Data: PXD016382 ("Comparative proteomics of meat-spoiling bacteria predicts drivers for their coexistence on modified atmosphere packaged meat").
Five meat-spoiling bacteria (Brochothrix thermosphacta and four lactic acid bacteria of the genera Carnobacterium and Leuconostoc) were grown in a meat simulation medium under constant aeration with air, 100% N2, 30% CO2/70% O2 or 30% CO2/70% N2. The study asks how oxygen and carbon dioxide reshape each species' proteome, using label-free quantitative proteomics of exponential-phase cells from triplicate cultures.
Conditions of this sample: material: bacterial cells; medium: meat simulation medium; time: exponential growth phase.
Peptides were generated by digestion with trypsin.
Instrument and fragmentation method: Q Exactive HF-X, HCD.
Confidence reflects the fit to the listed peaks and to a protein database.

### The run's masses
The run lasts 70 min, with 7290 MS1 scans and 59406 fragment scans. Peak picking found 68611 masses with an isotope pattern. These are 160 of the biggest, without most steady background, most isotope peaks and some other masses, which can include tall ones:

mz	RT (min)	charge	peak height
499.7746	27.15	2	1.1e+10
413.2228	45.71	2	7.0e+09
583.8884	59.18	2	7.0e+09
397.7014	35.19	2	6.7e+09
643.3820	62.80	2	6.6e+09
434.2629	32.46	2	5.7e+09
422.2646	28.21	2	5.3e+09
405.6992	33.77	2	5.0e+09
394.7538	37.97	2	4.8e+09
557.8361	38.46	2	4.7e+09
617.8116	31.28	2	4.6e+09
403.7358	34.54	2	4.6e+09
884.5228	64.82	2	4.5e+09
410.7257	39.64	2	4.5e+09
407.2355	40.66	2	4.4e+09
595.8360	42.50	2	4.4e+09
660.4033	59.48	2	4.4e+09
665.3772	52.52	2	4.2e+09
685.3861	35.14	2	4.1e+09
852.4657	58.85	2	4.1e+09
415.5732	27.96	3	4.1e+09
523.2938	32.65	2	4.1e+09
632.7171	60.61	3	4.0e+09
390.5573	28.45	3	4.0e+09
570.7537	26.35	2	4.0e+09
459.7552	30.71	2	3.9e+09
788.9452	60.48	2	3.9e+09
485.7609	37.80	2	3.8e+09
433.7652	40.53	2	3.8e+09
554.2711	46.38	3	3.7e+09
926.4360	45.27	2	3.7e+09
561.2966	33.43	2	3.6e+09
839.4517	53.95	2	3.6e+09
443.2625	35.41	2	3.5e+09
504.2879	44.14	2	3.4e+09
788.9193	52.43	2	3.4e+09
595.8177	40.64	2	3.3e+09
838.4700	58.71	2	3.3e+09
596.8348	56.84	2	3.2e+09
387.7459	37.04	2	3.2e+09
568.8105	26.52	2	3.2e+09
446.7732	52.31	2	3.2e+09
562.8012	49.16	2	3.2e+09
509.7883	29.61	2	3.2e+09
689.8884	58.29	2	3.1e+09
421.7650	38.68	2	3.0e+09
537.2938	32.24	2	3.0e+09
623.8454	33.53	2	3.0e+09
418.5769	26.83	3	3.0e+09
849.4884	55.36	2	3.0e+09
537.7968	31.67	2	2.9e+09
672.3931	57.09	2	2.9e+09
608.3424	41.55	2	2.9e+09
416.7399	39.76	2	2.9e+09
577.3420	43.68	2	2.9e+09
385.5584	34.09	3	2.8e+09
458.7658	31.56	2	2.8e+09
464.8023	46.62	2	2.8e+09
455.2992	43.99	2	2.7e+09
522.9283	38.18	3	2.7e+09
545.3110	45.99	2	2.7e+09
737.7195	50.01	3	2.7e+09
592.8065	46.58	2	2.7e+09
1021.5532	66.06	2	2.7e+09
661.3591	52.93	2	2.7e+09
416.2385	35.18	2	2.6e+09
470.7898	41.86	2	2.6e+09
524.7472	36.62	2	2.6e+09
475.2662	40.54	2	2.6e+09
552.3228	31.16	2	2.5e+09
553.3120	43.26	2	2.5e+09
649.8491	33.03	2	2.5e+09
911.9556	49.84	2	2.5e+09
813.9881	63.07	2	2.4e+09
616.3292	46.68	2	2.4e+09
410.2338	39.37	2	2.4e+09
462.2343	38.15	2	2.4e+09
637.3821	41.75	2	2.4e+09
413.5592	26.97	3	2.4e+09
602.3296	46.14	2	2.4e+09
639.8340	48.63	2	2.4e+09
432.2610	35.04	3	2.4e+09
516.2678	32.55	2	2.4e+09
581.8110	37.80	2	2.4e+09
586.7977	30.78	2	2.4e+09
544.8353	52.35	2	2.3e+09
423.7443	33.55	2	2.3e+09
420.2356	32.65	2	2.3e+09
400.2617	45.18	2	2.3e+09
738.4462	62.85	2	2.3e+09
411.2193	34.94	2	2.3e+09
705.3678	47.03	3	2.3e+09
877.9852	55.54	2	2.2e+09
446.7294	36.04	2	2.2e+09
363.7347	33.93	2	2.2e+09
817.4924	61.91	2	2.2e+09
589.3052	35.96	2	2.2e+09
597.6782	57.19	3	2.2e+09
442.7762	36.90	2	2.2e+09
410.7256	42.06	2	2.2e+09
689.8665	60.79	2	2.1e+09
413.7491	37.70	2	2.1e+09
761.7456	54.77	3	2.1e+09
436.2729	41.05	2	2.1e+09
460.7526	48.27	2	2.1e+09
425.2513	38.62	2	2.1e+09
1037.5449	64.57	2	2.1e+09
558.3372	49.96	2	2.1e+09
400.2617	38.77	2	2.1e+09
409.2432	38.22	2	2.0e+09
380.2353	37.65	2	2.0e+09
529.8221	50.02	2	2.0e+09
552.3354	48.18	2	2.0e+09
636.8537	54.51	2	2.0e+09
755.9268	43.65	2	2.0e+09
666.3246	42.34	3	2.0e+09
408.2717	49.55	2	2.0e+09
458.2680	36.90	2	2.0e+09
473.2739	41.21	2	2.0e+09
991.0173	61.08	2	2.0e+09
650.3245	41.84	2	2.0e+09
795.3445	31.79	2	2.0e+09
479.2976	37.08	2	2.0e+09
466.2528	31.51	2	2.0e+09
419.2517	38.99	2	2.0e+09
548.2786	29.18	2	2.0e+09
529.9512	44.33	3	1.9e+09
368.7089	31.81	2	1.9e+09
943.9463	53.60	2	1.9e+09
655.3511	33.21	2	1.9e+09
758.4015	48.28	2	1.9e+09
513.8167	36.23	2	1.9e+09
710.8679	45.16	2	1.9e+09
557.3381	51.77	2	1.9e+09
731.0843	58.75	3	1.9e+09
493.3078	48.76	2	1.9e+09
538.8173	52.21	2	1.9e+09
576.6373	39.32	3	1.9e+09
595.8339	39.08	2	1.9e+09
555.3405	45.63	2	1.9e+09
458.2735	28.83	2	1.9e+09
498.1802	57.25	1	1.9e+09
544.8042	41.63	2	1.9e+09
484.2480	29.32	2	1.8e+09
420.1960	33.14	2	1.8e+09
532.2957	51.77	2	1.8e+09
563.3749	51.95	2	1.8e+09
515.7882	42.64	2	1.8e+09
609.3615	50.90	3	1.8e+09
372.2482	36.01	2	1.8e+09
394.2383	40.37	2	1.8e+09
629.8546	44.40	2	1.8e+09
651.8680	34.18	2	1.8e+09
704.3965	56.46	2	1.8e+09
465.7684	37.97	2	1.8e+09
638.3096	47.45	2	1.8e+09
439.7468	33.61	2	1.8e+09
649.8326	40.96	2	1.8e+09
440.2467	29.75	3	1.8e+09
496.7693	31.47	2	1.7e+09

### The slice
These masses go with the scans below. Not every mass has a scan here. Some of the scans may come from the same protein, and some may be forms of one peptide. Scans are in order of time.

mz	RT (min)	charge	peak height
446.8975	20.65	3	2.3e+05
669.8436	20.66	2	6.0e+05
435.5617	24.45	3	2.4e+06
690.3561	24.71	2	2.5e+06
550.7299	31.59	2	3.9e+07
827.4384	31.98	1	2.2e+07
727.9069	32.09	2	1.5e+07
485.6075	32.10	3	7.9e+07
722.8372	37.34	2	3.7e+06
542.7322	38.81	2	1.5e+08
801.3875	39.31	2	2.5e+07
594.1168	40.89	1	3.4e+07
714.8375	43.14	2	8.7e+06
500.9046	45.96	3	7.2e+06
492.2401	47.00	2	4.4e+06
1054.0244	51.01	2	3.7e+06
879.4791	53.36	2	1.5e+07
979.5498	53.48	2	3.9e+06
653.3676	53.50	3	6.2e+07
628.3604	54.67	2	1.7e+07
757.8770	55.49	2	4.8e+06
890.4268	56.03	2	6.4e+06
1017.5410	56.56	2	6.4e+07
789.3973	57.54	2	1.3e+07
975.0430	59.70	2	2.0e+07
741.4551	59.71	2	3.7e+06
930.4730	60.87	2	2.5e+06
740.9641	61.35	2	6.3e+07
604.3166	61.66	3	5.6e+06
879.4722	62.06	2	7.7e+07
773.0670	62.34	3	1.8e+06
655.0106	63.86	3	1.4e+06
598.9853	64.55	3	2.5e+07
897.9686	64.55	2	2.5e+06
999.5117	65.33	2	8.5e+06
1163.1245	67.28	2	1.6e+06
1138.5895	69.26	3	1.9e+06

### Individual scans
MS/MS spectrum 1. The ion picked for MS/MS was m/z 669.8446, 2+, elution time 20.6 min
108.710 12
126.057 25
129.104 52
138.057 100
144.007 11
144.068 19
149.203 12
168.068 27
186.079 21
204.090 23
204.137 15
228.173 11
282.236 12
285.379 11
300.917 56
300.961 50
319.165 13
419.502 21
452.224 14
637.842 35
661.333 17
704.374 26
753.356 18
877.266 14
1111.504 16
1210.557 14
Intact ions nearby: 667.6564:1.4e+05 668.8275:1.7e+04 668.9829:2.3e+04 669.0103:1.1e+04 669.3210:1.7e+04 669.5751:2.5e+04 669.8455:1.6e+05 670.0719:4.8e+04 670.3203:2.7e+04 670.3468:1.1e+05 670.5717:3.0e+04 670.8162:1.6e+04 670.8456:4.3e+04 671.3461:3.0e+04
Fragment assignments:
- 129.104: y1-18
- 204.137: y2
- 228.173: b2
- 452.224: y4
- 637.842: precursor-64^2
- 661.333: precursor-17^2
- 753.356: y7
- 1111.504: y10
Best candidate: KVETQTAETM[+15.9949]GK [highly likely]

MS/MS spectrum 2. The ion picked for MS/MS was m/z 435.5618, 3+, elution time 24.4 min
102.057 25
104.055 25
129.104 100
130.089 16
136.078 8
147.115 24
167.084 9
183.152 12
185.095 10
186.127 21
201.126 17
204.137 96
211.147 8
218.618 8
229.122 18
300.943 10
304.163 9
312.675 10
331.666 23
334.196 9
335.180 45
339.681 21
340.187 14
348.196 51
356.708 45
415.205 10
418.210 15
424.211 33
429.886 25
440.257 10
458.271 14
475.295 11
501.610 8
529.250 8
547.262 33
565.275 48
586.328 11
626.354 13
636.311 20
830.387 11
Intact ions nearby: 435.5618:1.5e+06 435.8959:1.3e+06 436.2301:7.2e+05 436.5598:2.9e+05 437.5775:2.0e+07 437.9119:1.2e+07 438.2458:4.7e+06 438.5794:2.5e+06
Fragment assignments:
- 102.057: imm E
- 104.055: imm M
- 129.104: y1-18
- 130.089: y1-17
- 147.115: y1
- 186.127: y2-18
- 201.126: internal-VE-28
- 204.137: y2
- 211.147: b2-17
- 218.618: y4^2
- 229.122: internal-VE
- 335.180: y3
- 415.205: y8-18^2
- 424.211: y8^2
- 429.886: precursor-17^3
- 440.257: b4-18
- 458.271: b4
- 547.262: y5-18
- 565.275: y5
- 586.328: b5
- 636.311: y6
- 830.387: y8-17
Best candidate: KVETQT[-18.0106]AETMGK [more likely than not]; or KVETQTAET[-18.0106]MGK [less likely]
These differ only in where the modification sits.

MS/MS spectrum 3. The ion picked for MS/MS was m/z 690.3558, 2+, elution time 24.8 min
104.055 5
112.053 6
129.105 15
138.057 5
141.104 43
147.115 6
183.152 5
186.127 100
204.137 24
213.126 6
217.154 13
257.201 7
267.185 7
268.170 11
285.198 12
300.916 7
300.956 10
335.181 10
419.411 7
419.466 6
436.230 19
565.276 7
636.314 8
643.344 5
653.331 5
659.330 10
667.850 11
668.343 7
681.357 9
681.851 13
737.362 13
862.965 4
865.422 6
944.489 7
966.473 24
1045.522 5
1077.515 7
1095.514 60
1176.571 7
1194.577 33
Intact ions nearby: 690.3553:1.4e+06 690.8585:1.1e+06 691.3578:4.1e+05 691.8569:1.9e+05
Fragment assignments:
- 104.055: imm M
- 129.105: y1-18
- 147.115: y1
- 186.127: b1
- 204.137: y2
- 257.201: a2
- 267.185: b2-18
- 268.170: b2-17
- 285.198: b2
- 335.181: y3
- 436.230: y4
- 565.276: y5
- 636.314: y6
- 643.344: b5
- 681.357: precursor-18^2
- 681.851: precursor-17^2
- 737.362: y7
- 865.422: y8
- 944.489: b8
- 966.473: y9
- 1045.522: b9
- 1077.515: y10-18
- 1095.514: y10
- 1176.571: b10
- 1194.577: y11
Best candidate: [+57.0215]-KVETQTAETMGK [more likely than not]; or K[+57.0215]VETQTAETMGK [less likely]
These differ only in where the modification sits.

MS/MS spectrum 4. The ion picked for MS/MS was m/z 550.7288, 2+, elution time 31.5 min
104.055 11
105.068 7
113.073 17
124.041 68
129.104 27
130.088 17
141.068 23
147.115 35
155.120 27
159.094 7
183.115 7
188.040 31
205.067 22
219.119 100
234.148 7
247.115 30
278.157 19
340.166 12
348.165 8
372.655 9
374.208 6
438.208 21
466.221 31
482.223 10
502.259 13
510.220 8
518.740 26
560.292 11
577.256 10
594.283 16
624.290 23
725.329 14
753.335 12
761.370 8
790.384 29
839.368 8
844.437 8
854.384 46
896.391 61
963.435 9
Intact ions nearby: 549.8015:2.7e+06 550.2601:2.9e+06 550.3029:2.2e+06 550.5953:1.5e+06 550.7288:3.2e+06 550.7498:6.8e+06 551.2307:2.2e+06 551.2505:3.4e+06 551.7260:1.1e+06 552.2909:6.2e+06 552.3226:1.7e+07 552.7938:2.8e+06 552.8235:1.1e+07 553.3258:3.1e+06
Fragment assignments:
- 104.055: imm M
- 129.104: y1-18
- 130.088: y1-17
- 141.068: b2-64
- 147.115: y1
- 205.067: b2
- 278.157: y2
- 466.221: y4
- 577.256: y5-17
- 594.283: y5
- 725.329: y6
- 839.368: y7
- 896.391: y8
Best candidate: GM[+15.9949]GNMQGMMK [almost certain]
Looks chimeric with: M[+15.9949]VTEWGM[+15.9949]SK (2+, m/z 550.75): y2 234.148, b2 247.115, b3 348.165, y4 438.208, y5 624.290, y6 753.335, y7 854.384

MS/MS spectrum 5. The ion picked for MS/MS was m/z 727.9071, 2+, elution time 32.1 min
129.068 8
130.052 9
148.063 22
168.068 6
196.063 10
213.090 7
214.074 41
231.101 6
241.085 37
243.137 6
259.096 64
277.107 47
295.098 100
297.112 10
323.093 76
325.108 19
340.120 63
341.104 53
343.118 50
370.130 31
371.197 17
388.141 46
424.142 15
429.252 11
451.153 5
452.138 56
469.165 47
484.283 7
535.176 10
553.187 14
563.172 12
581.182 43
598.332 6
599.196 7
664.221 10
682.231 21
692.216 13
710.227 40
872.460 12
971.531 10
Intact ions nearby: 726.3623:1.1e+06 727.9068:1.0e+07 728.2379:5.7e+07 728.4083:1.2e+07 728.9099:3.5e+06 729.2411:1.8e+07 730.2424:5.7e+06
Fragment assignments:
- 243.137: b2
- 371.197: b3
- 429.252: y4
- 484.283: b4
- 598.332: y11-17^2
- 872.460: y8
- 971.531: y9
Best candidate: LEQLVEEGKPNAK [highly likely]

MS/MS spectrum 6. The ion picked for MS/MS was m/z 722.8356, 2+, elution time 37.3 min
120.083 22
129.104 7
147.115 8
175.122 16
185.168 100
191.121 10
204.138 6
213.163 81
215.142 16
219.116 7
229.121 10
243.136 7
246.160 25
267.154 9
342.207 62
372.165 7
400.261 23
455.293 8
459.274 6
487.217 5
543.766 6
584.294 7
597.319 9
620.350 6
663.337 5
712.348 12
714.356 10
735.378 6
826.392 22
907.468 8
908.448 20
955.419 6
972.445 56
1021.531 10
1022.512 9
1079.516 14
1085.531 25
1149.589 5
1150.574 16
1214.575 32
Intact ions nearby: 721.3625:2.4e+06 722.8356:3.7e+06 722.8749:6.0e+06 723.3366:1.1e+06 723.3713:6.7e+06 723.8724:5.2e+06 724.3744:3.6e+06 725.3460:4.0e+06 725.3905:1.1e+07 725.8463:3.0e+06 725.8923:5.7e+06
Fragment assignments:
- 120.083: imm F
- 129.104: y1-18
- 147.115: y1
- 191.121: a2
- 219.116: b2
- 400.261: y4
- 620.350: y6
- 735.378: y7
- 907.468: y9
- 1079.516: y11
Best candidate: AFM[+15.9949]GDTADGYPGVK [highly likely]

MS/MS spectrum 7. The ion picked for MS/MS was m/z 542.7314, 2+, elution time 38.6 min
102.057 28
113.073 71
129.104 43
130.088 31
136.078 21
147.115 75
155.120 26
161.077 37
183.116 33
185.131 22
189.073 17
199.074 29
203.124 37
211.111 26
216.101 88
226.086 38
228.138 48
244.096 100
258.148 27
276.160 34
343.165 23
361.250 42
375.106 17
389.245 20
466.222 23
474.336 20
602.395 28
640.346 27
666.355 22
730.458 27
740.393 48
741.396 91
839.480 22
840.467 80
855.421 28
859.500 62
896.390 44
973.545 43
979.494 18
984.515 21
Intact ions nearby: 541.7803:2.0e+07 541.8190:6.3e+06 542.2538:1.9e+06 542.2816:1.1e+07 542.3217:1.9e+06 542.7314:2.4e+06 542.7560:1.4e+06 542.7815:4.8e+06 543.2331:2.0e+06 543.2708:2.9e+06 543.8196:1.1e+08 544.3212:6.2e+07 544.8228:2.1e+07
Relative to scan 4, this peptide measures about 15.99 Da lighter. Shared peaks include that scan's y1, y4 and y8. Moved by the same mass: that scan's b2 to 189.073.
Fragment assignments:
- 130.088: y1-17
- 147.115: y1
- 161.077: a2
- 189.073: b2
- 466.222: y4
- 896.390: y8
Best candidate: GMGNMQGMMK [highly likely]

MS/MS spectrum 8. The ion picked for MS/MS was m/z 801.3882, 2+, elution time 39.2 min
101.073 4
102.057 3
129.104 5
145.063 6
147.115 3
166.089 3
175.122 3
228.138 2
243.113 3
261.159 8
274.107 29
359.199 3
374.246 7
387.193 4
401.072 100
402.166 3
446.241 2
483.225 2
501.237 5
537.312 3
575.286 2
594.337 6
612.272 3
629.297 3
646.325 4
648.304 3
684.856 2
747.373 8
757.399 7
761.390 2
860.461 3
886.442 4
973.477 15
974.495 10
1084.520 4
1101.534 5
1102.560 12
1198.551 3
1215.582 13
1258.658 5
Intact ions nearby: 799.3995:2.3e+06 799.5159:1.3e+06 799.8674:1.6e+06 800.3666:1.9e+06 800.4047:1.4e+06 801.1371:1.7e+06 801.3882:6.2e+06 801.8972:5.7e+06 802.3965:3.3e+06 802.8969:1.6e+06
Fragment assignments:
- 101.073: imm Q
- 102.057: imm E
- 129.104: y1-18
- 145.063: b2
- 147.115: y1
- 261.159: y2
- 274.107: b3
- 359.199: a4
- 374.246: y3
- 387.193: b4
- 483.225: b5-18
- 501.237: b5
- 537.312: y4
- 594.337: y5
- 612.272: b6-17
- 629.297: b6
- 757.399: y6
- 886.442: y7
- 973.477: y8
- 1084.520: y9-17
- 1101.534: y9
- 1198.551: y10-17
- 1215.582: y10
Best candidate: SGEINQSEYGYLNK [almost certain]
Looks chimeric with: TDQGVQNLTAEAAER (2+, m/z 801.90): y1 175.122, b4 402.166, y4 446.241, y5 575.286, y6 646.325, y7 747.373, y8 860.461, y10 1102.560, y12 1258.658

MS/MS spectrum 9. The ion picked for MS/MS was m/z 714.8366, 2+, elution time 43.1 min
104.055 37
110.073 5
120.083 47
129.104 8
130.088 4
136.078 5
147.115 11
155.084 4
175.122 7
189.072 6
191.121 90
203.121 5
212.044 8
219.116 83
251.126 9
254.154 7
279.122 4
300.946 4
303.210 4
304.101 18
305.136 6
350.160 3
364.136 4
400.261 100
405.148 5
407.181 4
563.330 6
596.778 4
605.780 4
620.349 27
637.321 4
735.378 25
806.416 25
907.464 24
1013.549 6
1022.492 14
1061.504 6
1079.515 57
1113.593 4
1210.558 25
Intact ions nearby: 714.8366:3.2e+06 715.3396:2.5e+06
Against scan 6, this peptide measures about 16.00 Da lighter. Shared peaks include that scan's b2, y1, y4, y6, y7, y9 and y11.
Fragment assignments:
- 104.055: imm M
- 120.083: imm F
- 129.104: y1-18
- 130.088: y1-17
- 136.078: imm Y
- 147.115: y1
- 155.084: internal-PG
- 189.072: internal-MG
- 191.121: a2
- 219.116: b2
- 251.126: internal-FM-28
- 254.154: internal-PGV
- 279.122: internal-FM
- 303.210: y3
- 304.101: internal-MGD
- 350.160: b3
- 400.261: y4
- 405.148: internal-MGDT
- 407.181: b4
- 563.330: y5
- 596.778: y12-18^2
- 605.780: y12^2
- 620.349: y6
- 735.378: y7
- 806.416: y8
- 907.464: y9
- 1022.492: y10
- 1061.504: y11-18
- 1079.515: y11
- 1210.558: y12
Best candidate: AFMGDTADGYPGVK [almost certain]

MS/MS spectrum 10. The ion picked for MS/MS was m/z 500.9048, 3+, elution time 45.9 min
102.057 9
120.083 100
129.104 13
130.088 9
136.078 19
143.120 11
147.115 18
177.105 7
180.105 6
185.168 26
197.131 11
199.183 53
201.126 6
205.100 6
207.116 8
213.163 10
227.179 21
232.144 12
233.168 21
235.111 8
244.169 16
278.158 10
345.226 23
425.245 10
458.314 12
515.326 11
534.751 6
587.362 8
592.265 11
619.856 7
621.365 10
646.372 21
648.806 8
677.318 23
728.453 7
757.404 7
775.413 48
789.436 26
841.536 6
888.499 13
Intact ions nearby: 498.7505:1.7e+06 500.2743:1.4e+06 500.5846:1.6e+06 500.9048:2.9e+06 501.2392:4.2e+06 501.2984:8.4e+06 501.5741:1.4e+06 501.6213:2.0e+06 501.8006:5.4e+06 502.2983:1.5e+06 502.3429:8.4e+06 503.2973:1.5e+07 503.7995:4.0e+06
Fragment assignments:
- 102.057: imm E
- 120.083: imm F
- 129.104: y1-18
- 130.088: y1-17
- 147.115: y1
- 177.105: a2
- 205.100: b2
- 278.158: y2
- 534.751: y8^2
- 592.265: y9^2
- 648.806: y10^2
- 677.318: y11^2
Best candidate: FGIDDFNREEMK [almost certain]

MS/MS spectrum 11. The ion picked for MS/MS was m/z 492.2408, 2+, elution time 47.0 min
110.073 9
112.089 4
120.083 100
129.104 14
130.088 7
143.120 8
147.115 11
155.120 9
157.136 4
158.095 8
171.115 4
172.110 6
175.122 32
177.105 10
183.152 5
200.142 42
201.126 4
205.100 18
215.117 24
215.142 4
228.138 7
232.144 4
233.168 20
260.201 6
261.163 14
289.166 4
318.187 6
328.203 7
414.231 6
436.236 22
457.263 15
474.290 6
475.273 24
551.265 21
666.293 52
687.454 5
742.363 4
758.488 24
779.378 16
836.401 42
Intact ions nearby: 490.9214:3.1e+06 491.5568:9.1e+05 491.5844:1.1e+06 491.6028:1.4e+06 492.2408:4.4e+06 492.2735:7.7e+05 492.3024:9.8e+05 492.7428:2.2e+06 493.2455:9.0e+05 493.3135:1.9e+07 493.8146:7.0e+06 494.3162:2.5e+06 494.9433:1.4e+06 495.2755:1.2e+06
Fragment assignments:
- 112.089: imm R-17
- 120.083: imm F
- 143.120: internal-GI-28
- 158.095: y1-17
- 171.115: internal-GI
- 175.122: y1
- 177.105: a2
- 205.100: b2
- 289.166: y2
- 318.187: b3
- 436.236: y3
- 551.265: y4
- 666.293: y5
- 779.378: y6
- 836.401: y7
Best candidate: FGIDDFNR [almost certain]

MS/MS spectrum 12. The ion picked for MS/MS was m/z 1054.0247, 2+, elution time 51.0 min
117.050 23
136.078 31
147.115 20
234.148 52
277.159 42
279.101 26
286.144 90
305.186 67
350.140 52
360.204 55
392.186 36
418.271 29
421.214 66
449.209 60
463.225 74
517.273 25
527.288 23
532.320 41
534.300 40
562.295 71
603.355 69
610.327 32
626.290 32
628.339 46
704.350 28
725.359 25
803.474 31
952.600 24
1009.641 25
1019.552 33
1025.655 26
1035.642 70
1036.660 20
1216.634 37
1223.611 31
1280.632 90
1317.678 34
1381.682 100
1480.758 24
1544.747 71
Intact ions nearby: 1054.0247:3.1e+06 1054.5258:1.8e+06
Fragment assignments:
- 136.078: imm Y
- 147.115: y1
- 234.148: y2
- 277.159: internal-YL
- 279.101: internal-DY
- 286.144: b3
- 305.186: y3
- 350.140: internal-ADY
- 392.186: internal-DYL
- 418.271: y4
- 421.214: a4
- 449.209: b4
- 463.225: internal-ADYL
- 532.320: y5
- 534.300: a5
- 562.295: b5
- 603.355: y6
- 725.359: b6
- 803.474: y8
- 1019.552: y10
- 1216.634: y13-64
- 1223.611: y12
- 1280.632: y13
- 1317.678: y14-64
- 1381.682: y14
- 1480.758: y15-64
- 1544.747: y15
Best candidate: VADYLYTGGM[+15.9949]SESIANLASK at M+1 [almost certain]

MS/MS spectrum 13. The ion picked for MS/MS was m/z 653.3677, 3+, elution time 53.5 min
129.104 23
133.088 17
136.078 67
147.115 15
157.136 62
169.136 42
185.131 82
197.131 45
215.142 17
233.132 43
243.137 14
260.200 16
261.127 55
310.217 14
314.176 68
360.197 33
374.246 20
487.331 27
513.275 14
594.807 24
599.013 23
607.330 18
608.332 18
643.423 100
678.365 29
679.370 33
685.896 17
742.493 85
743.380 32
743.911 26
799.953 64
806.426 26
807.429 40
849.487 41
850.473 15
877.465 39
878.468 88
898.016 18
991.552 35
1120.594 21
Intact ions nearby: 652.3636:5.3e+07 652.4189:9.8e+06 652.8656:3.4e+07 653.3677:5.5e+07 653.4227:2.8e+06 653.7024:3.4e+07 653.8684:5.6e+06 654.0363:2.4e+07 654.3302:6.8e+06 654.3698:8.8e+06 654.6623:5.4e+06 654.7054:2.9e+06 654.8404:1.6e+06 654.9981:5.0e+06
Fragment assignments:
- 129.104: y1-18
- 136.078: imm Y
- 147.115: y1
- 169.136: internal-PV-28
- 197.131: internal-PV
- 233.132: a2
- 260.200: y2
- 261.127: b2
- 310.217: internal-PVI
- 360.197: b3
- 374.246: y3
- 487.331: y4
- 599.013: y17^3
- 643.423: y6
- 685.896: y13^2
- 742.493: y7
- 799.953: y15^2
- 849.487: y16^2
- 898.016: y17^2
Best candidate: YPVIDGDKDNVVGVLNLK [almost certain]
Looks chimeric with: ALEIAQAADFVR (2+, m/z 652.36): b2 185.131, b3 314.176, y5 607.330, y6 678.365, y7 806.426, y8 877.465

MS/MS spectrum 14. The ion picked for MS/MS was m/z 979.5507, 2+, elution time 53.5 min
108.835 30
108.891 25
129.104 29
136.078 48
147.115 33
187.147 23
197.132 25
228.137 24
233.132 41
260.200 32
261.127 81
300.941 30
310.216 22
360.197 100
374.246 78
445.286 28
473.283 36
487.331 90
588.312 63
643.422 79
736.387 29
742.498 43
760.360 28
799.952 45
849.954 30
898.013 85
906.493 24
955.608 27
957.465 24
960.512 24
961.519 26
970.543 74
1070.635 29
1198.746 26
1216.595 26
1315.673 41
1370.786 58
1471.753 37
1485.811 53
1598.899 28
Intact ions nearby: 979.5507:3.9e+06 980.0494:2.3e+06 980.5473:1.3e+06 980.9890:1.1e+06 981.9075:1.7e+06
The same neutral mass as scan 13, in a different charge state and at about the same time. Shared peaks include scan 13's y1, y2, y3, y4, y6, y7, y15^2 and y17^2.
Fragment assignments:
- 129.104: y1-18
- 136.078: imm Y
- 147.115: y1
- 197.132: internal-PV
- 228.137: internal-LN
- 233.132: a2
- 260.200: y2
- 261.127: b2
- 310.216: internal-PVI
- 360.197: b3
- 374.246: y3
- 445.286: a4
- 473.283: b4
- 487.331: y4
- 588.312: b5
- 643.422: y6
- 736.387: b14^2
- 742.498: y7
- 760.360: b7
- 799.952: y15^2
- 849.954: b16^2
- 898.013: y17^2
- 906.493: b17^2
- 955.608: y9
- 970.543: precursor-18^2
- 1070.635: y10
- 1216.595: b11
- 1315.673: b12
- 1370.786: y13
- 1471.753: b14
- 1485.811: y14
- 1598.899: y15
Best candidate: YPVIDGDKDNVVGVLNLK [almost certain]

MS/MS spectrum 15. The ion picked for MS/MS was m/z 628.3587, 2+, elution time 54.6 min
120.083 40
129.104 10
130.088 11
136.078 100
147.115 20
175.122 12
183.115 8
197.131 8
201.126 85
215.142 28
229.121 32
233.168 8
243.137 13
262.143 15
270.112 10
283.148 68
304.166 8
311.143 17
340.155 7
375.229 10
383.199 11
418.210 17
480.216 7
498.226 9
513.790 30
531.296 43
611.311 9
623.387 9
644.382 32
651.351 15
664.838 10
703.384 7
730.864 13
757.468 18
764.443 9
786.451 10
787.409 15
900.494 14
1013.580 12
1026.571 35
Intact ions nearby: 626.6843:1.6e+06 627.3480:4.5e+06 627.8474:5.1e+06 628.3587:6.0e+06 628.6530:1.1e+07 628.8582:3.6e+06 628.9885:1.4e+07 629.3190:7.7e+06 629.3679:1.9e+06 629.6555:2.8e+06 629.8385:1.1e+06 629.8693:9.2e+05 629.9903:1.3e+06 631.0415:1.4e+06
Fragment assignments:
- 129.104: y1-18
- 130.088: y1-17
- 136.078: imm Y
- 147.115: y1
- 215.142: a2
- 243.137: b2
- 623.387: y5
- 786.451: y6
- 900.494: y7
- 1013.580: y8
Best candidate: ELLNYSLYIK [almost certain]

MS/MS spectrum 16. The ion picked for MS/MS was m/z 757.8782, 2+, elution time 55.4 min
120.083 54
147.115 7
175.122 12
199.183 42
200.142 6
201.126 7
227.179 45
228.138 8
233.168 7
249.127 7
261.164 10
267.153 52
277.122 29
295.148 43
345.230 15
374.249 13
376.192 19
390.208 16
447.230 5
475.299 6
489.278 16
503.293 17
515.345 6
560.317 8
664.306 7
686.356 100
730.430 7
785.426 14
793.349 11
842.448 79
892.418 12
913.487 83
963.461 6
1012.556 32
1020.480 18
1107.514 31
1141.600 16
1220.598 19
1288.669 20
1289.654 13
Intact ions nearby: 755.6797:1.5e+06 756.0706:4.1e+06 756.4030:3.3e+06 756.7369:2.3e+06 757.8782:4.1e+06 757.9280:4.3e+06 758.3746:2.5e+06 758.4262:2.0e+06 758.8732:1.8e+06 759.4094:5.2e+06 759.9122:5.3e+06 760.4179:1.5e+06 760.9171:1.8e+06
Fragment assignments:
- 120.083: imm F
- 147.115: y1
- 228.138: internal-GAV
- 267.153: a2
- 295.148: b2
- 664.306: y5
- 793.349: y6
- 892.418: y7
- 963.461: y8
- 1020.480: y9
- 1107.514: y10
- 1220.598: y11
Best candidate: FFLSGAVEC[+57.0215]ELDK [almost certain]
Looks chimeric with: ILFEVAGVPEDVAR (2+, m/z 757.93): y1 175.122, b2 227.179, y3 345.230, b3 374.249, b4 503.293, y6 686.356, y7 785.426, y8 842.448, y9 913.487, y10 1012.556, y11 1141.600, y12 1288.669

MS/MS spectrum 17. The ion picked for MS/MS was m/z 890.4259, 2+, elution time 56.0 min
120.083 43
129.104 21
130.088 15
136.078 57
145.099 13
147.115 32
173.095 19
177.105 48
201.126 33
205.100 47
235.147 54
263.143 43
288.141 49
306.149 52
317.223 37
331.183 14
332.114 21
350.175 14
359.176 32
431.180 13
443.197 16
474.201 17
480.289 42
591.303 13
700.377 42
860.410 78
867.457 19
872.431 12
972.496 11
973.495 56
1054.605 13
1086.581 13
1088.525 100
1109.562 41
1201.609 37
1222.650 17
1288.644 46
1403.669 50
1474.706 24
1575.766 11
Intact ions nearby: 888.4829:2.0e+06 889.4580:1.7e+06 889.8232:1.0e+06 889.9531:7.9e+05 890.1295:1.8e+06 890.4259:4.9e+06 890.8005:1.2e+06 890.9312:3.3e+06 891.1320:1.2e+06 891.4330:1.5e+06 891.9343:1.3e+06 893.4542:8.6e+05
Fragment assignments:
- 120.083: imm F
- 129.104: y1-18
- 130.088: y1-17
- 136.078: imm Y
- 145.099: internal-TA-28
- 147.115: y1
- 173.095: internal-TA
- 177.105: a2
- 201.126: internal-SL
- 205.100: b2
- 288.141: b3-18
- 306.149: b3
- 317.223: y3
- 359.176: b4-18
- 431.180: internal-DSLD
- 474.201: b5-18
- 480.289: y4
- 700.377: y6
- 860.410: y7
- 973.495: y8
- 1088.525: y9
- 1201.609: y10
- 1288.644: y11
- 1403.669: y12
- 1474.706: y13
- 1575.766: y14
Best candidate: GFTADSLDIC[+57.0215]GYYGLK [almost certain]

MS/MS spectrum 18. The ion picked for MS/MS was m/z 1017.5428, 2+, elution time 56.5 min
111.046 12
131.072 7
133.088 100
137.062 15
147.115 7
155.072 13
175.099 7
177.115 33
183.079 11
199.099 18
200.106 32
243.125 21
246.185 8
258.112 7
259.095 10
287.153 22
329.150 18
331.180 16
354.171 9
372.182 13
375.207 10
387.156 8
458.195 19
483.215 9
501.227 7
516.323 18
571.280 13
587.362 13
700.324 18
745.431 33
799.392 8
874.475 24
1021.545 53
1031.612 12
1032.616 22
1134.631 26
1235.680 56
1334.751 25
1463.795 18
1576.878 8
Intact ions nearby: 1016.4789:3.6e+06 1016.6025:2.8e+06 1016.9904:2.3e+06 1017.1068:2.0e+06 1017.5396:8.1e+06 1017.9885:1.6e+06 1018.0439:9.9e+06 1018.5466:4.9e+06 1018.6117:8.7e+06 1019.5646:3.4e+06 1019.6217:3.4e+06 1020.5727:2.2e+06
Fragment assignments:
- 147.115: y1
- 183.079: b2-17
- 200.106: b2
- 246.185: y2
- 258.112: internal-QE
- 259.095: internal-EE
- 329.150: b3
- 354.171: internal-EEL-18
- 372.182: internal-EEL
- 387.156: internal-QEE
- 458.195: b4
- 501.227: internal-EELE
- 516.323: y6
- 571.280: b5
- 587.362: y7
- 700.324: b6
- 745.431: y9
- 799.392: b7
- 874.475: y10
- 1021.545: y11
- 1134.631: y12
- 1235.680: y13
- 1334.751: y14
- 1463.795: y15
- 1576.878: y16
Best candidate: AQEELEVTLFEGTAGGGVVK [almost certain]

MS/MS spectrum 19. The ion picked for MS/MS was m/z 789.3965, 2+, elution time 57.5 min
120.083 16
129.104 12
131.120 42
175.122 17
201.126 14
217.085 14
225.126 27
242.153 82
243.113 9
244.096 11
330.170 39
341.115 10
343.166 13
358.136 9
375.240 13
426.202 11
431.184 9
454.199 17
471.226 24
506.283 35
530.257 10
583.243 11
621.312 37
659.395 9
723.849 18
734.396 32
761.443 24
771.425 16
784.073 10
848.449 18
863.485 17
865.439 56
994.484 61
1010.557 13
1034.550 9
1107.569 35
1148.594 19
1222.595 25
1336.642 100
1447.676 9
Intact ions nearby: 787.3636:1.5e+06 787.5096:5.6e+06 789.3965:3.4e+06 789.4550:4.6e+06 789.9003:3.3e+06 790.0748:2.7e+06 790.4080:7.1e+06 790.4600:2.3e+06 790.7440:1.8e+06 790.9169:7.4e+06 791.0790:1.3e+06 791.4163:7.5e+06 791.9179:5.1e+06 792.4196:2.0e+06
Fragment assignments:
- 175.122: y1
- 201.126: internal-SL
- 225.126: b2-17
- 242.153: b2
- 243.113: internal-QN
- 343.166: internal-NDL
- 375.240: y3
- 454.199: b4-17
- 471.226: b4
- 506.283: y4
- 621.312: y5
- 723.849: y12-18^2
- 734.396: y6
- 865.439: y7
- 994.484: y8
- 1107.569: y9
- 1222.595: y10
- 1336.642: y11
- 1447.676: y12-17
Best candidate: IQNDLEMLDMSLR [almost certain]

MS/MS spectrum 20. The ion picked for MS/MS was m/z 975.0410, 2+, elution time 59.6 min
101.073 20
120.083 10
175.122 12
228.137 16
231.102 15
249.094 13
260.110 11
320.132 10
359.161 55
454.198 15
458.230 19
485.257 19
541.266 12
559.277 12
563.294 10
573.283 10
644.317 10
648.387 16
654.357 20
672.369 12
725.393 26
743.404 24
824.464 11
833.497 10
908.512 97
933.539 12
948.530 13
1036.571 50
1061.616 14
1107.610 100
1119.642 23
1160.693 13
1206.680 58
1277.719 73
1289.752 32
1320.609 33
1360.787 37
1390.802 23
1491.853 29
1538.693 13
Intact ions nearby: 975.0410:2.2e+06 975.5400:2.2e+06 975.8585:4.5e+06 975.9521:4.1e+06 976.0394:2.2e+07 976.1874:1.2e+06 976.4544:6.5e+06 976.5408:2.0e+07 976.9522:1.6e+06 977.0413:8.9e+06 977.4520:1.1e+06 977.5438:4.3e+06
Fragment assignments:
- 101.073: imm Q
- 120.083: imm F
- 175.122: y1
- 228.137: internal-QV
- 231.102: b2
- 359.161: b3
- 458.230: b4
- 485.257: y3
- 541.266: b5-18
- 559.277: b5
- 654.357: b6-18
- 672.369: b6
- 725.393: b7-18
- 743.404: b7
- 824.464: b8-18
- 908.512: y7
- 1036.571: y8
- 1107.610: y9
- 1206.680: y10
- 1277.719: y11
- 1390.802: y12
- 1491.853: y13
Best candidate: TEQVTLAVAQPLNVFYR [almost certain]

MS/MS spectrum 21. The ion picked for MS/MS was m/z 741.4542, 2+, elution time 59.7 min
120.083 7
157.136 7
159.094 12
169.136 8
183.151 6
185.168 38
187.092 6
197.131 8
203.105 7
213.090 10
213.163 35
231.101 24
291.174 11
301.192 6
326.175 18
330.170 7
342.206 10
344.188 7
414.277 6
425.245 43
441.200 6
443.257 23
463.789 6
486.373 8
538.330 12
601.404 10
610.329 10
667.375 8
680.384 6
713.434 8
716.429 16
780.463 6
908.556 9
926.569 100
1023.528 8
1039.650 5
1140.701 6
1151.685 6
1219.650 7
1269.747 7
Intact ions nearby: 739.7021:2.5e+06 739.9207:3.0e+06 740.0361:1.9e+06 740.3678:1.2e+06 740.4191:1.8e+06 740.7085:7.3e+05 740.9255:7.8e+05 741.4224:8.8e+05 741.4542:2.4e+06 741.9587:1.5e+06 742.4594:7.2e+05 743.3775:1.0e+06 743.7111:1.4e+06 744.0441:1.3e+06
Fragment assignments:
- 185.168: a2
- 203.105: internal-ET-28
- 213.090: internal-ET-18
- 213.163: b2
- 231.101: internal-ET
- 326.175: internal-PIN[+0.9840]
- 342.206: b3
- 344.188: internal-IET
- 425.245: b4-18
- 443.257: b4
- 463.789: y8^2
- 486.373: y4
- 538.330: b5-18
- 601.404: y5
- 667.375: internal-PIN[+0.9840]DLL
- 716.429: y6
- 908.556: y8-18
- 926.569: y8
- 1039.650: y9
- 1140.701: y10
- 1269.747: y11
Best candidate: VIETIPIN[+0.9840]DLLLK [almost certain]

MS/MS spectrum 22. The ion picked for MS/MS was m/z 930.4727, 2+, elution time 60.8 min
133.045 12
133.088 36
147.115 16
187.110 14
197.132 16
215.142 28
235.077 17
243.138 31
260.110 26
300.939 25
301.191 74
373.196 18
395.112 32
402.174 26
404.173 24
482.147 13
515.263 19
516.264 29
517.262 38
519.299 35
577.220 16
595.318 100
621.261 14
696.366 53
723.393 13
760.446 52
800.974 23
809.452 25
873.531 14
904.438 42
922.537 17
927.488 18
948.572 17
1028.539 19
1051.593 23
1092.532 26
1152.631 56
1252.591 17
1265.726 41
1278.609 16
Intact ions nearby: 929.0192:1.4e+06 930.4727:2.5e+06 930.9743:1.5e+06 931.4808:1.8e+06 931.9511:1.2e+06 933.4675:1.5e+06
Fragment assignments:
- 133.045: imm C(cam)
- 147.115: y1
- 235.077: b2
- 395.112: b3
- 482.147: b4
- 577.220: b5-18
- 595.318: y5
- 696.366: y6
- 809.452: y7
- 922.537: y8
- 1152.631: y10
- 1265.726: y11
Best candidate: M[+15.9949]SC[+57.0215]SLLTEILTPTYSK [almost certain]

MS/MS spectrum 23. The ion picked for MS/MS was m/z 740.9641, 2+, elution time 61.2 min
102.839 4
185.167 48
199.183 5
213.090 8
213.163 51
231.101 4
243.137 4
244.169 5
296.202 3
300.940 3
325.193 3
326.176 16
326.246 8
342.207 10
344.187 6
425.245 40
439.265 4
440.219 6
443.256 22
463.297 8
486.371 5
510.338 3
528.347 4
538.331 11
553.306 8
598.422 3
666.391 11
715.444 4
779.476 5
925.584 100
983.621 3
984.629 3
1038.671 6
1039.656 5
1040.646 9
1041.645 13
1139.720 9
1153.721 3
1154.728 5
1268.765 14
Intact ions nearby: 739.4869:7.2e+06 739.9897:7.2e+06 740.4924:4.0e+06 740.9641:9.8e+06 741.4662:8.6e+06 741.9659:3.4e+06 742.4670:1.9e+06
Relative to scan 21, the neutral mass is about 0.98 Da lighter. Recurring here: that scan's b2, b3, b4 and y4. Moved by the same mass, divided by the ion's charge: that scan's y6 to 715.444, y8 to 925.584, y8^2 to 463.297, y9 to 1038.671, y10 to 1139.720.
Fragment assignments:
- 185.167: a2
- 213.090: internal-ET-18
- 213.163: b2
- 231.101: internal-ET
- 243.137: internal-IE
- 325.193: internal-PIN
- 326.176: internal-IET-18
- 342.207: b3
- 344.187: internal-IET
- 425.245: b4-18
- 440.219: internal-PIND
- 443.256: b4
- 463.297: y8^2
- 486.371: y4
- 538.331: b5-18
- 553.306: internal-PINDL
- 666.391: internal-PINDLL
- 715.444: y6
- 925.584: y8
- 1038.671: y9
- 1139.720: y10
- 1268.765: y11
Best candidate: VIETIPINDLLLK [almost certain]

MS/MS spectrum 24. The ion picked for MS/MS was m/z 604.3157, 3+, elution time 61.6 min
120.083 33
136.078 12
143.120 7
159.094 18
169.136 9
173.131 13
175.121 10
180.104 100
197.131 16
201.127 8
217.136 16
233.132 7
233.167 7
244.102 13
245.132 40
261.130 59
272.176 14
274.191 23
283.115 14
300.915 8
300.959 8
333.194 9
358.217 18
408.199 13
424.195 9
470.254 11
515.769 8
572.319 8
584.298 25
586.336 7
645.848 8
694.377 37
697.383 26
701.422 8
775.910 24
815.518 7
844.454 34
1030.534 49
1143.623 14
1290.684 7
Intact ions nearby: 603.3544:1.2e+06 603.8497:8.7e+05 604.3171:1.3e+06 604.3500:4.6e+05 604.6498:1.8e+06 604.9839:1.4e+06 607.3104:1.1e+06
Fragment assignments:
- 120.083: imm F
- 136.078: imm Y
- 159.094: imm W
- 175.121: y1
- 197.131: b2-64
- 217.136: internal-PF-28
- 233.132: a2
- 245.132: internal-PF
- 261.130: b2
- 333.194: y3
- 358.217: internal-PFI
- 408.199: internal-YPF
- 424.195: b3
- 470.254: y4
- 515.769: y8^2
- 572.319: y9^2
- 584.298: y5
- 645.848: y10^2
- 694.377: y11^2
- 697.383: y6
- 775.910: y12^2
- 844.454: y7
- 1030.534: y8
- 1143.623: y9
- 1290.684: y10
Best candidate: IM[+15.9949]YPFIWFLNHSAR [almost certain]

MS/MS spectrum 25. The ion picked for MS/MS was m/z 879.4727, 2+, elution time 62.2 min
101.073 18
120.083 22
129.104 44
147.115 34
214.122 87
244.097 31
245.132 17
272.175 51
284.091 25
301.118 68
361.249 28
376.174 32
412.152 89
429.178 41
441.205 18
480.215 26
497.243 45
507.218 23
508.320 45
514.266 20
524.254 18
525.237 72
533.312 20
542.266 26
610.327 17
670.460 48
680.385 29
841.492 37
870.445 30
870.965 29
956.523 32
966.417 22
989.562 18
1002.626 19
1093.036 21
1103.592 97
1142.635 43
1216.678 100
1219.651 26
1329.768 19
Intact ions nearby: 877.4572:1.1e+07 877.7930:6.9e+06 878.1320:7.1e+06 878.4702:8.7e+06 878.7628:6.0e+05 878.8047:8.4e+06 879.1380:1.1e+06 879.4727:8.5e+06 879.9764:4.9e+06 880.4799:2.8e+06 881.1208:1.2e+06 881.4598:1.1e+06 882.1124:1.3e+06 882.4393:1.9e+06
Fragment assignments:
- 101.073: a1
- 120.083: imm F
- 129.104: y1-18
- 147.115: y1
- 244.097: internal-DQ
- 284.091: b3-17
- 301.118: b3
- 361.249: y3
- 412.152: b4-17
- 429.178: b4
- 508.320: y4
- 514.266: a5
- 524.254: b5-18
- 525.237: b5-17
- 542.266: b5
- 841.492: y7
- 870.965: precursor-17^2
- 956.523: y8
- 1103.592: y9
- 1216.678: y10
- 1329.768: y11
Best candidate: QGDQIIFDGYIFTIK [almost certain]

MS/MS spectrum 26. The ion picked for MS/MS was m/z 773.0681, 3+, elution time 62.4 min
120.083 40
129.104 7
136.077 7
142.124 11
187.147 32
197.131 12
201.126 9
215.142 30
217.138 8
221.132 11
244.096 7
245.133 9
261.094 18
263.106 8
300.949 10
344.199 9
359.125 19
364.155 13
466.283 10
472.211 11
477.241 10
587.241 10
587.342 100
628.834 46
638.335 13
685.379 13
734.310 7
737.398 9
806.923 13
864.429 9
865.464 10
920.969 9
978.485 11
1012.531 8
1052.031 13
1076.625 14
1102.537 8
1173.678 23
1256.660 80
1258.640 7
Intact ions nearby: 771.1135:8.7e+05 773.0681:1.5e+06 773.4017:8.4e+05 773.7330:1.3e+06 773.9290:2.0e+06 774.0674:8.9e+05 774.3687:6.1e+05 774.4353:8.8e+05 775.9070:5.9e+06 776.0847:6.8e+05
Fragment assignments:
- 120.083: imm F
- 136.077: imm Y
- 187.147: a2
- 197.131: b2-18
- 215.142: b2
- 217.138: internal-PF-28
- 244.096: internal-NE
- 245.133: internal-PF
- 263.106: internal-FD
- 344.199: b3-18
- 359.125: internal-DNE
- 364.155: internal-TFD
- 466.283: y3
- 472.211: internal-LDNE
- 477.241: b4
- 628.834: y10^2
- 638.335: y5
- 685.379: y11^2
- 737.398: y6
- 806.923: y13^2
- 864.429: y14^2
- 865.464: y7
- 920.969: y15^2
- 978.485: y16^2
- 1012.531: y8
- 1052.031: y17^2
- 1102.537: y18^2
- 1256.660: y10
Best candidate: ITFDLDNEIPFFQVGDKYR [almost certain]

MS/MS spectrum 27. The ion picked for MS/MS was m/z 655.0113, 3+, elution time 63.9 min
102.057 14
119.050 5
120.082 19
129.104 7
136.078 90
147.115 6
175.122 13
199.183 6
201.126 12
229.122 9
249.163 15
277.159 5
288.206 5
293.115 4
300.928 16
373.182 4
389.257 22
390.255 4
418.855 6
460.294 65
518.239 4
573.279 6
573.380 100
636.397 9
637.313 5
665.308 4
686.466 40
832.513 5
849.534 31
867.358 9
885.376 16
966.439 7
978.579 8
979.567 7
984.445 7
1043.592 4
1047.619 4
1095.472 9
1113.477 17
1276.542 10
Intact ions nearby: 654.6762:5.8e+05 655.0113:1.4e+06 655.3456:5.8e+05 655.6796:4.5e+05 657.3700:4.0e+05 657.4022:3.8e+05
Fragment assignments:
- 102.057: a1
- 120.082: imm F
- 136.078: imm Y
- 175.122: y1
- 201.126: internal-VE-28
- 229.122: internal-VE
- 249.163: internal-YI-28
- 277.159: internal-YI
- 288.206: y2
- 293.115: internal-EY
- 373.182: b3
- 389.257: y3
- 460.294: y4
- 573.380: y5
- 665.308: b5-18
- 686.466: y6
- 832.513: y7-17
- 849.534: y7
- 867.358: b7-18
- 885.376: b7
- 966.439: b8-18
- 978.579: y8
- 984.445: b8
- 1095.472: b9-18
- 1276.542: b10
Best candidate: EDKYFSDVEYIIATIR at M+1 [almost certain]

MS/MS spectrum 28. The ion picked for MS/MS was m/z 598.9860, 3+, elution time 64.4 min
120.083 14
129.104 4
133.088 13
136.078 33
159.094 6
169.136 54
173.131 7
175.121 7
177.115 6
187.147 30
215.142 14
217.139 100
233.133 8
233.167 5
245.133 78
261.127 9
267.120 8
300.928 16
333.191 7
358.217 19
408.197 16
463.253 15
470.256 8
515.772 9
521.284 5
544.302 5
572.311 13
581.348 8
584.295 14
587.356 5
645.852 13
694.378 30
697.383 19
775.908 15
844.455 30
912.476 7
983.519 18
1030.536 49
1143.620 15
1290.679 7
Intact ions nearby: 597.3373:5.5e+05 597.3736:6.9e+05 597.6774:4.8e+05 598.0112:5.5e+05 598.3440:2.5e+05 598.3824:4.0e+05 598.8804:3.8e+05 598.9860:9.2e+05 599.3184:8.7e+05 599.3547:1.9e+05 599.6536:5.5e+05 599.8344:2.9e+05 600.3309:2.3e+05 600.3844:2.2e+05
Compared with scan 24, this peptide measures about 15.99 Da lighter. The peaks in common include scan 24's y8, y8^2, y9, y9^2, y10, y10^2, y11^2 and y12^2. Shifted by that mass: scan 24's b2 to 245.133, b3 to 408.197.
Fragment assignments:
- 120.083: imm F
- 136.078: imm Y
- 159.094: imm W
- 175.121: y1
- 217.139: a2
- 233.133: internal-YP-28
- 245.133: b2
- 261.127: internal-YP
- 333.191: y3
- 358.217: internal-PFI
- 408.197: b3
- 463.253: y11^3
- 470.256: y4
- 515.772: y8^2
- 521.284: internal-YPFI
- 544.302: internal-PFIW
- 572.311: y9^2
- 584.295: y5
- 645.852: y10^2
- 694.378: y11^2
- 697.383: y6
- 775.908: y12^2
- 844.455: y7
- 1030.536: y8
- 1143.620: y9
- 1290.679: y10
Best candidate: IMYPFIWFLNHSAR [almost certain]

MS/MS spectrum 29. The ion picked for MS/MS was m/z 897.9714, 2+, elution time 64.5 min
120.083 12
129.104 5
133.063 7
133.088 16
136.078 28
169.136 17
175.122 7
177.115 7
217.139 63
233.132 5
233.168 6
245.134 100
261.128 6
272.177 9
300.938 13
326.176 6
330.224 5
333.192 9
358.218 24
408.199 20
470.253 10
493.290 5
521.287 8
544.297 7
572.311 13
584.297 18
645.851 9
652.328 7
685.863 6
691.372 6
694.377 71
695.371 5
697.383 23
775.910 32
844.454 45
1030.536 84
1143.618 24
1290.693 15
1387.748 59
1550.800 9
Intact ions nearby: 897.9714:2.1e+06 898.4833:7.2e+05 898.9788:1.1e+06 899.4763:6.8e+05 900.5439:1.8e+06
Same neutral mass as scan 28, in a different charge state and at about the same time. Recurring here: that scan's y7, y8, y9, y9^2, y10, y10^2, y11^2 and y12^2.
Fragment assignments:
- 120.083: imm F
- 136.078: imm Y
- 175.122: y1
- 217.139: a2
- 233.132: internal-YP-28
- 245.134: b2
- 261.128: internal-YP
- 333.192: y3
- 358.218: internal-PFI
- 408.199: b3
- 470.253: y4
- 544.297: internal-PFIW
- 572.311: y9^2
- 584.297: y5
- 645.851: y10^2
- 652.328: b5
- 685.863: y11-17^2
- 691.372: internal-PFIWF
- 694.377: y11^2
- 697.383: y6
- 775.910: y12^2
- 844.454: y7
- 1030.536: y8
- 1143.618: y9
- 1290.693: y10
- 1387.748: y11
- 1550.800: y12
Best candidate: IMYPFIWFLNHSAR [almost certain]

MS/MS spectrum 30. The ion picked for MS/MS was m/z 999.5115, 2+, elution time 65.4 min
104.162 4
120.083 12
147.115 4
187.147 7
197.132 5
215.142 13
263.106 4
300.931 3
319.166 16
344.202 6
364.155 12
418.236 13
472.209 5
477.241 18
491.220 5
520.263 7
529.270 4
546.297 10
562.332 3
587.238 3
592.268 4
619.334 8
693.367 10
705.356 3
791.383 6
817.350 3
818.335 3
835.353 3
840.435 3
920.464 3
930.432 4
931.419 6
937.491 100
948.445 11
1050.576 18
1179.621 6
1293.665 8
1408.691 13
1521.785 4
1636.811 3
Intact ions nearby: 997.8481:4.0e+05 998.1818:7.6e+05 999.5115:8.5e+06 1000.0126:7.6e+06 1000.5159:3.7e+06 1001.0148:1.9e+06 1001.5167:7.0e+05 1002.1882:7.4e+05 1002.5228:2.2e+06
Against scan 26, this peptide measures about 319.17 Da lighter. Recurring here: scan 26's b2 and b4. Shifted by that mass: scan 26's y5 to 319.166 (y3 here), y7 to 546.297 (y5 here), y8 to 693.367 (y6 here), y10 to 937.491 (y8 here).
Fragment assignments:
- 120.083: imm F
- 147.115: y1
- 187.147: a2
- 197.132: b2-18
- 215.142: b2
- 263.106: internal-FD
- 319.166: y3
- 344.202: b3-18
- 364.155: internal-TFD
- 418.236: y4
- 472.209: internal-LDNE
- 477.241: b4
- 491.220: internal-FDLD
- 520.263: internal-PFFQ
- 529.270: y5-17
- 546.297: y5
- 619.334: internal-PFFQV
- 693.367: y6
- 705.356: b6
- 840.435: y7
- 920.464: y8-17
- 930.432: b8-18
- 931.419: b8-17
- 937.491: y8
- 948.445: b8
- 1050.576: y9
- 1179.621: y10
- 1293.665: y11
- 1408.691: y12
- 1521.785: y13
- 1636.811: y14
Best candidate: ITFDLDNEIPFFQVGDK [almost certain]

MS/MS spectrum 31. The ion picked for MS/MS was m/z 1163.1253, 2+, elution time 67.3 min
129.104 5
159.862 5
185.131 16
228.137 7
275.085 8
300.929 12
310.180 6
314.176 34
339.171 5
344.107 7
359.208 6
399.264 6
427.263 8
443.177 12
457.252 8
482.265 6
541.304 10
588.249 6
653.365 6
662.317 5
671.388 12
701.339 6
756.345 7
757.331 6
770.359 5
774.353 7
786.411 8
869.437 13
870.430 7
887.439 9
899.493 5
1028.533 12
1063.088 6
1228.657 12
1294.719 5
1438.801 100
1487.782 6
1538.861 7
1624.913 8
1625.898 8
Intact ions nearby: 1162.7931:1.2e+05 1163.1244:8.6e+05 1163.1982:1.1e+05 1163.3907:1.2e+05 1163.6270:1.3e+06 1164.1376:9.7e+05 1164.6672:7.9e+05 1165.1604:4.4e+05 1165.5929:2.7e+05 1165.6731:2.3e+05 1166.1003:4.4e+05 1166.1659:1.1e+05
Fragment assignments:
- 129.104: y1-18
- 185.131: b2
- 228.137: internal-IN
- 275.085: internal-NC[+57.0215]
- 310.180: y2
- 314.176: b3
- 399.264: a4
- 427.263: b4
- 457.252: y3
- 541.304: b5
- 653.365: y5-18
- 671.388: y5
- 701.339: b6
- 770.359: b7-18
- 786.411: y6
- 869.437: b8-18
- 870.430: b8-17
- 887.439: b8
- 899.493: y7
- 1028.533: y8
- 1228.657: y10
- 1438.801: y12
- 1624.913: y14
Best candidate: LAEINC[+57.0215]SVPITVEIDTLFYK [almost certain]

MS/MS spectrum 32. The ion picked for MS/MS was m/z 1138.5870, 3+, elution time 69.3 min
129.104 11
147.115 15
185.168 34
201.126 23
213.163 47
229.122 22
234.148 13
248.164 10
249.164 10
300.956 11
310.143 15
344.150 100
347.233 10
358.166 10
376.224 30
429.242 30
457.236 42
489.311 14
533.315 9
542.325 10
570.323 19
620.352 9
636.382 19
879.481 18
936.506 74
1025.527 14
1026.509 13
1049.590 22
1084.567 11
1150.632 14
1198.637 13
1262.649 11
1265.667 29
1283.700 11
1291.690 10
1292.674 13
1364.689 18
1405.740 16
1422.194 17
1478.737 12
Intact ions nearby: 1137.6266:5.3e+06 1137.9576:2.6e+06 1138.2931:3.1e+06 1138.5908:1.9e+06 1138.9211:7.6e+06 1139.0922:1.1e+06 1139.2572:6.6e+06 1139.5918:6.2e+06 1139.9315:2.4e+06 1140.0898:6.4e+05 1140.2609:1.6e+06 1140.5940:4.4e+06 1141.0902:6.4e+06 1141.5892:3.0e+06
Fragment assignments:
- 129.104: y1-18
- 147.115: y1
- 185.168: a2
- 201.126: internal-SL
- 213.163: b2
- 229.122: internal-ID
- 358.166: internal-IDE
- 376.224: y3
- 429.242: internal-VDTI
- 489.311: y4
- 542.325: a5
- 570.323: b5
- 636.382: y5
- 879.481: y7
- 936.506: y8
- 1025.527: b18^2
- 1049.590: y9
- 1150.632: y10
- 1265.667: y11
- 1478.737: y26-17^2
Best candidate: VLIDEINNLLHTSLDEDDVDTIGGWFLTQK [highly likely]

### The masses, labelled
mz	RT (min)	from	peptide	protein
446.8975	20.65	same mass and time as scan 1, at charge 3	KVETQTAETM[+15.9949]GK	yaaK
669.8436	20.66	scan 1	KVETQTAETM[+15.9949]GK	yaaK
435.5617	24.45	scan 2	KVETQT[-18.0106]AETMGK (site uncertain)	yaaK
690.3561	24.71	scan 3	[+57.0215]-KVETQTAETMGK (site uncertain)	yaaK
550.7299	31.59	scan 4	GM[+15.9949]GNMQGMMK	yaaK
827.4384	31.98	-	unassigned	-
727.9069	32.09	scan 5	LEQLVEEGKPNAK	yhdP
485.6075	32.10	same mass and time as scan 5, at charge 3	LEQLVEEGKPNAK	yhdP
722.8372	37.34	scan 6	AFM[+15.9949]GDTADGYPGVK	exnP
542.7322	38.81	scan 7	GMGNMQGMMK	yaaK
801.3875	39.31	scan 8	SGEINQSEYGYLNK	yhdP
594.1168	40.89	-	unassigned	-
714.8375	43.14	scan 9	AFMGDTADGYPGVK	exnP
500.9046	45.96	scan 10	FGIDDFNREEMK	Phage tail protein (A0A1D2L615)
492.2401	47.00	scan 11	FGIDDFNR	Phage tail protein (A0A1D2L615)
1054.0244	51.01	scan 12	VADYLYTGGM[+15.9949]SESIANLASK at M+1	ABC transporter permease (A0A1D2KYL0)
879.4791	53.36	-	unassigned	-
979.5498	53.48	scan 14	YPVIDGDKDNVVGVLNLK	yhdP
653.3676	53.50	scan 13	YPVIDGDKDNVVGVLNLK	yhdP
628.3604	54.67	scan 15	ELLNYSLYIK	Phage tail protein (A0A1D2L615)
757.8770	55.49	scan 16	FFLSGAVEC[+57.0215]ELDK	mraZ
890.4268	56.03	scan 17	GFTADSLDIC[+57.0215]GYYGLK	exnP
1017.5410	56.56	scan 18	AQEELEVTLFEGTAGGGVVK	yaaK
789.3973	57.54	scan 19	IQNDLEMLDMSLR	exnP
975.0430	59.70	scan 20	TEQVTLAVAQPLNVFYR	yhdP
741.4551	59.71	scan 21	VIETIPIN[+0.9840]DLLLK	yhdP
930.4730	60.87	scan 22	M[+15.9949]SC[+57.0215]SLLTEILTPTYSK	Phage tail protein (A0A1D2L615)
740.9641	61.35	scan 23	VIETIPINDLLLK	yhdP
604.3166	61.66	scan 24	IM[+15.9949]YPFIWFLNHSAR	yhdP
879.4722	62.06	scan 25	QGDQIIFDGYIFTIK	yhdP
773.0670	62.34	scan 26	ITFDLDNEIPFFQVGDKYR	Phage tail protein (A0A1D2L615)
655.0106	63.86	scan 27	EDKYFSDVEYIIATIR at M+1	Phage tail protein (A0A1D2L615)
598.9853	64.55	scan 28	IMYPFIWFLNHSAR	yhdP
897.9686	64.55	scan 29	IMYPFIWFLNHSAR	yhdP
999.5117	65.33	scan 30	ITFDLDNEIPFFQVGDK	Phage tail protein (A0A1D2L615)
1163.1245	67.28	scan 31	LAEINC[+57.0215]SVPITVEIDTLFYK	exnP
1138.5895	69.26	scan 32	VLIDEINNLLHTSLDEDDVDTIGGWFLTQK	yhdP

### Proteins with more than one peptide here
- Scans 1, 2, 3, 4, 7 and 18: 3 peptides of Nucleoid-associated protein BTBSAS_60042 (yaaK, A0A1D2KFA5). These scans cover residues 3-12, 24-43 and 84-95 of its 106 residues.
- Scans 5, 8, 13, 14, 20, 21, 23, 24, 25, 28, 29 and 32: 8 peptides of Putative magnesium efflux pump (yhdP, A0A2X0RRQ0). These scans cover residues 33-45, 130-160, 193-206, 249-266, 293-305, 366-395 and 400-414 of its 440 residues.
- Scans 6, 9, 17, 19 and 31: 4 peptides of 5'-3' exonuclease (exnP, A0A2X0QF87). These scans cover residues 186-199 and 234-282 of its 293 residues.
- Scans 10, 11, 15, 22, 26, 27 and 30: 7 peptides of Phage tail protein (CNY62_12185, A0A1D2L615). These scans cover residues 10-28, 31-42, 53-68, 84-99 and 105-114 of its 166 residues.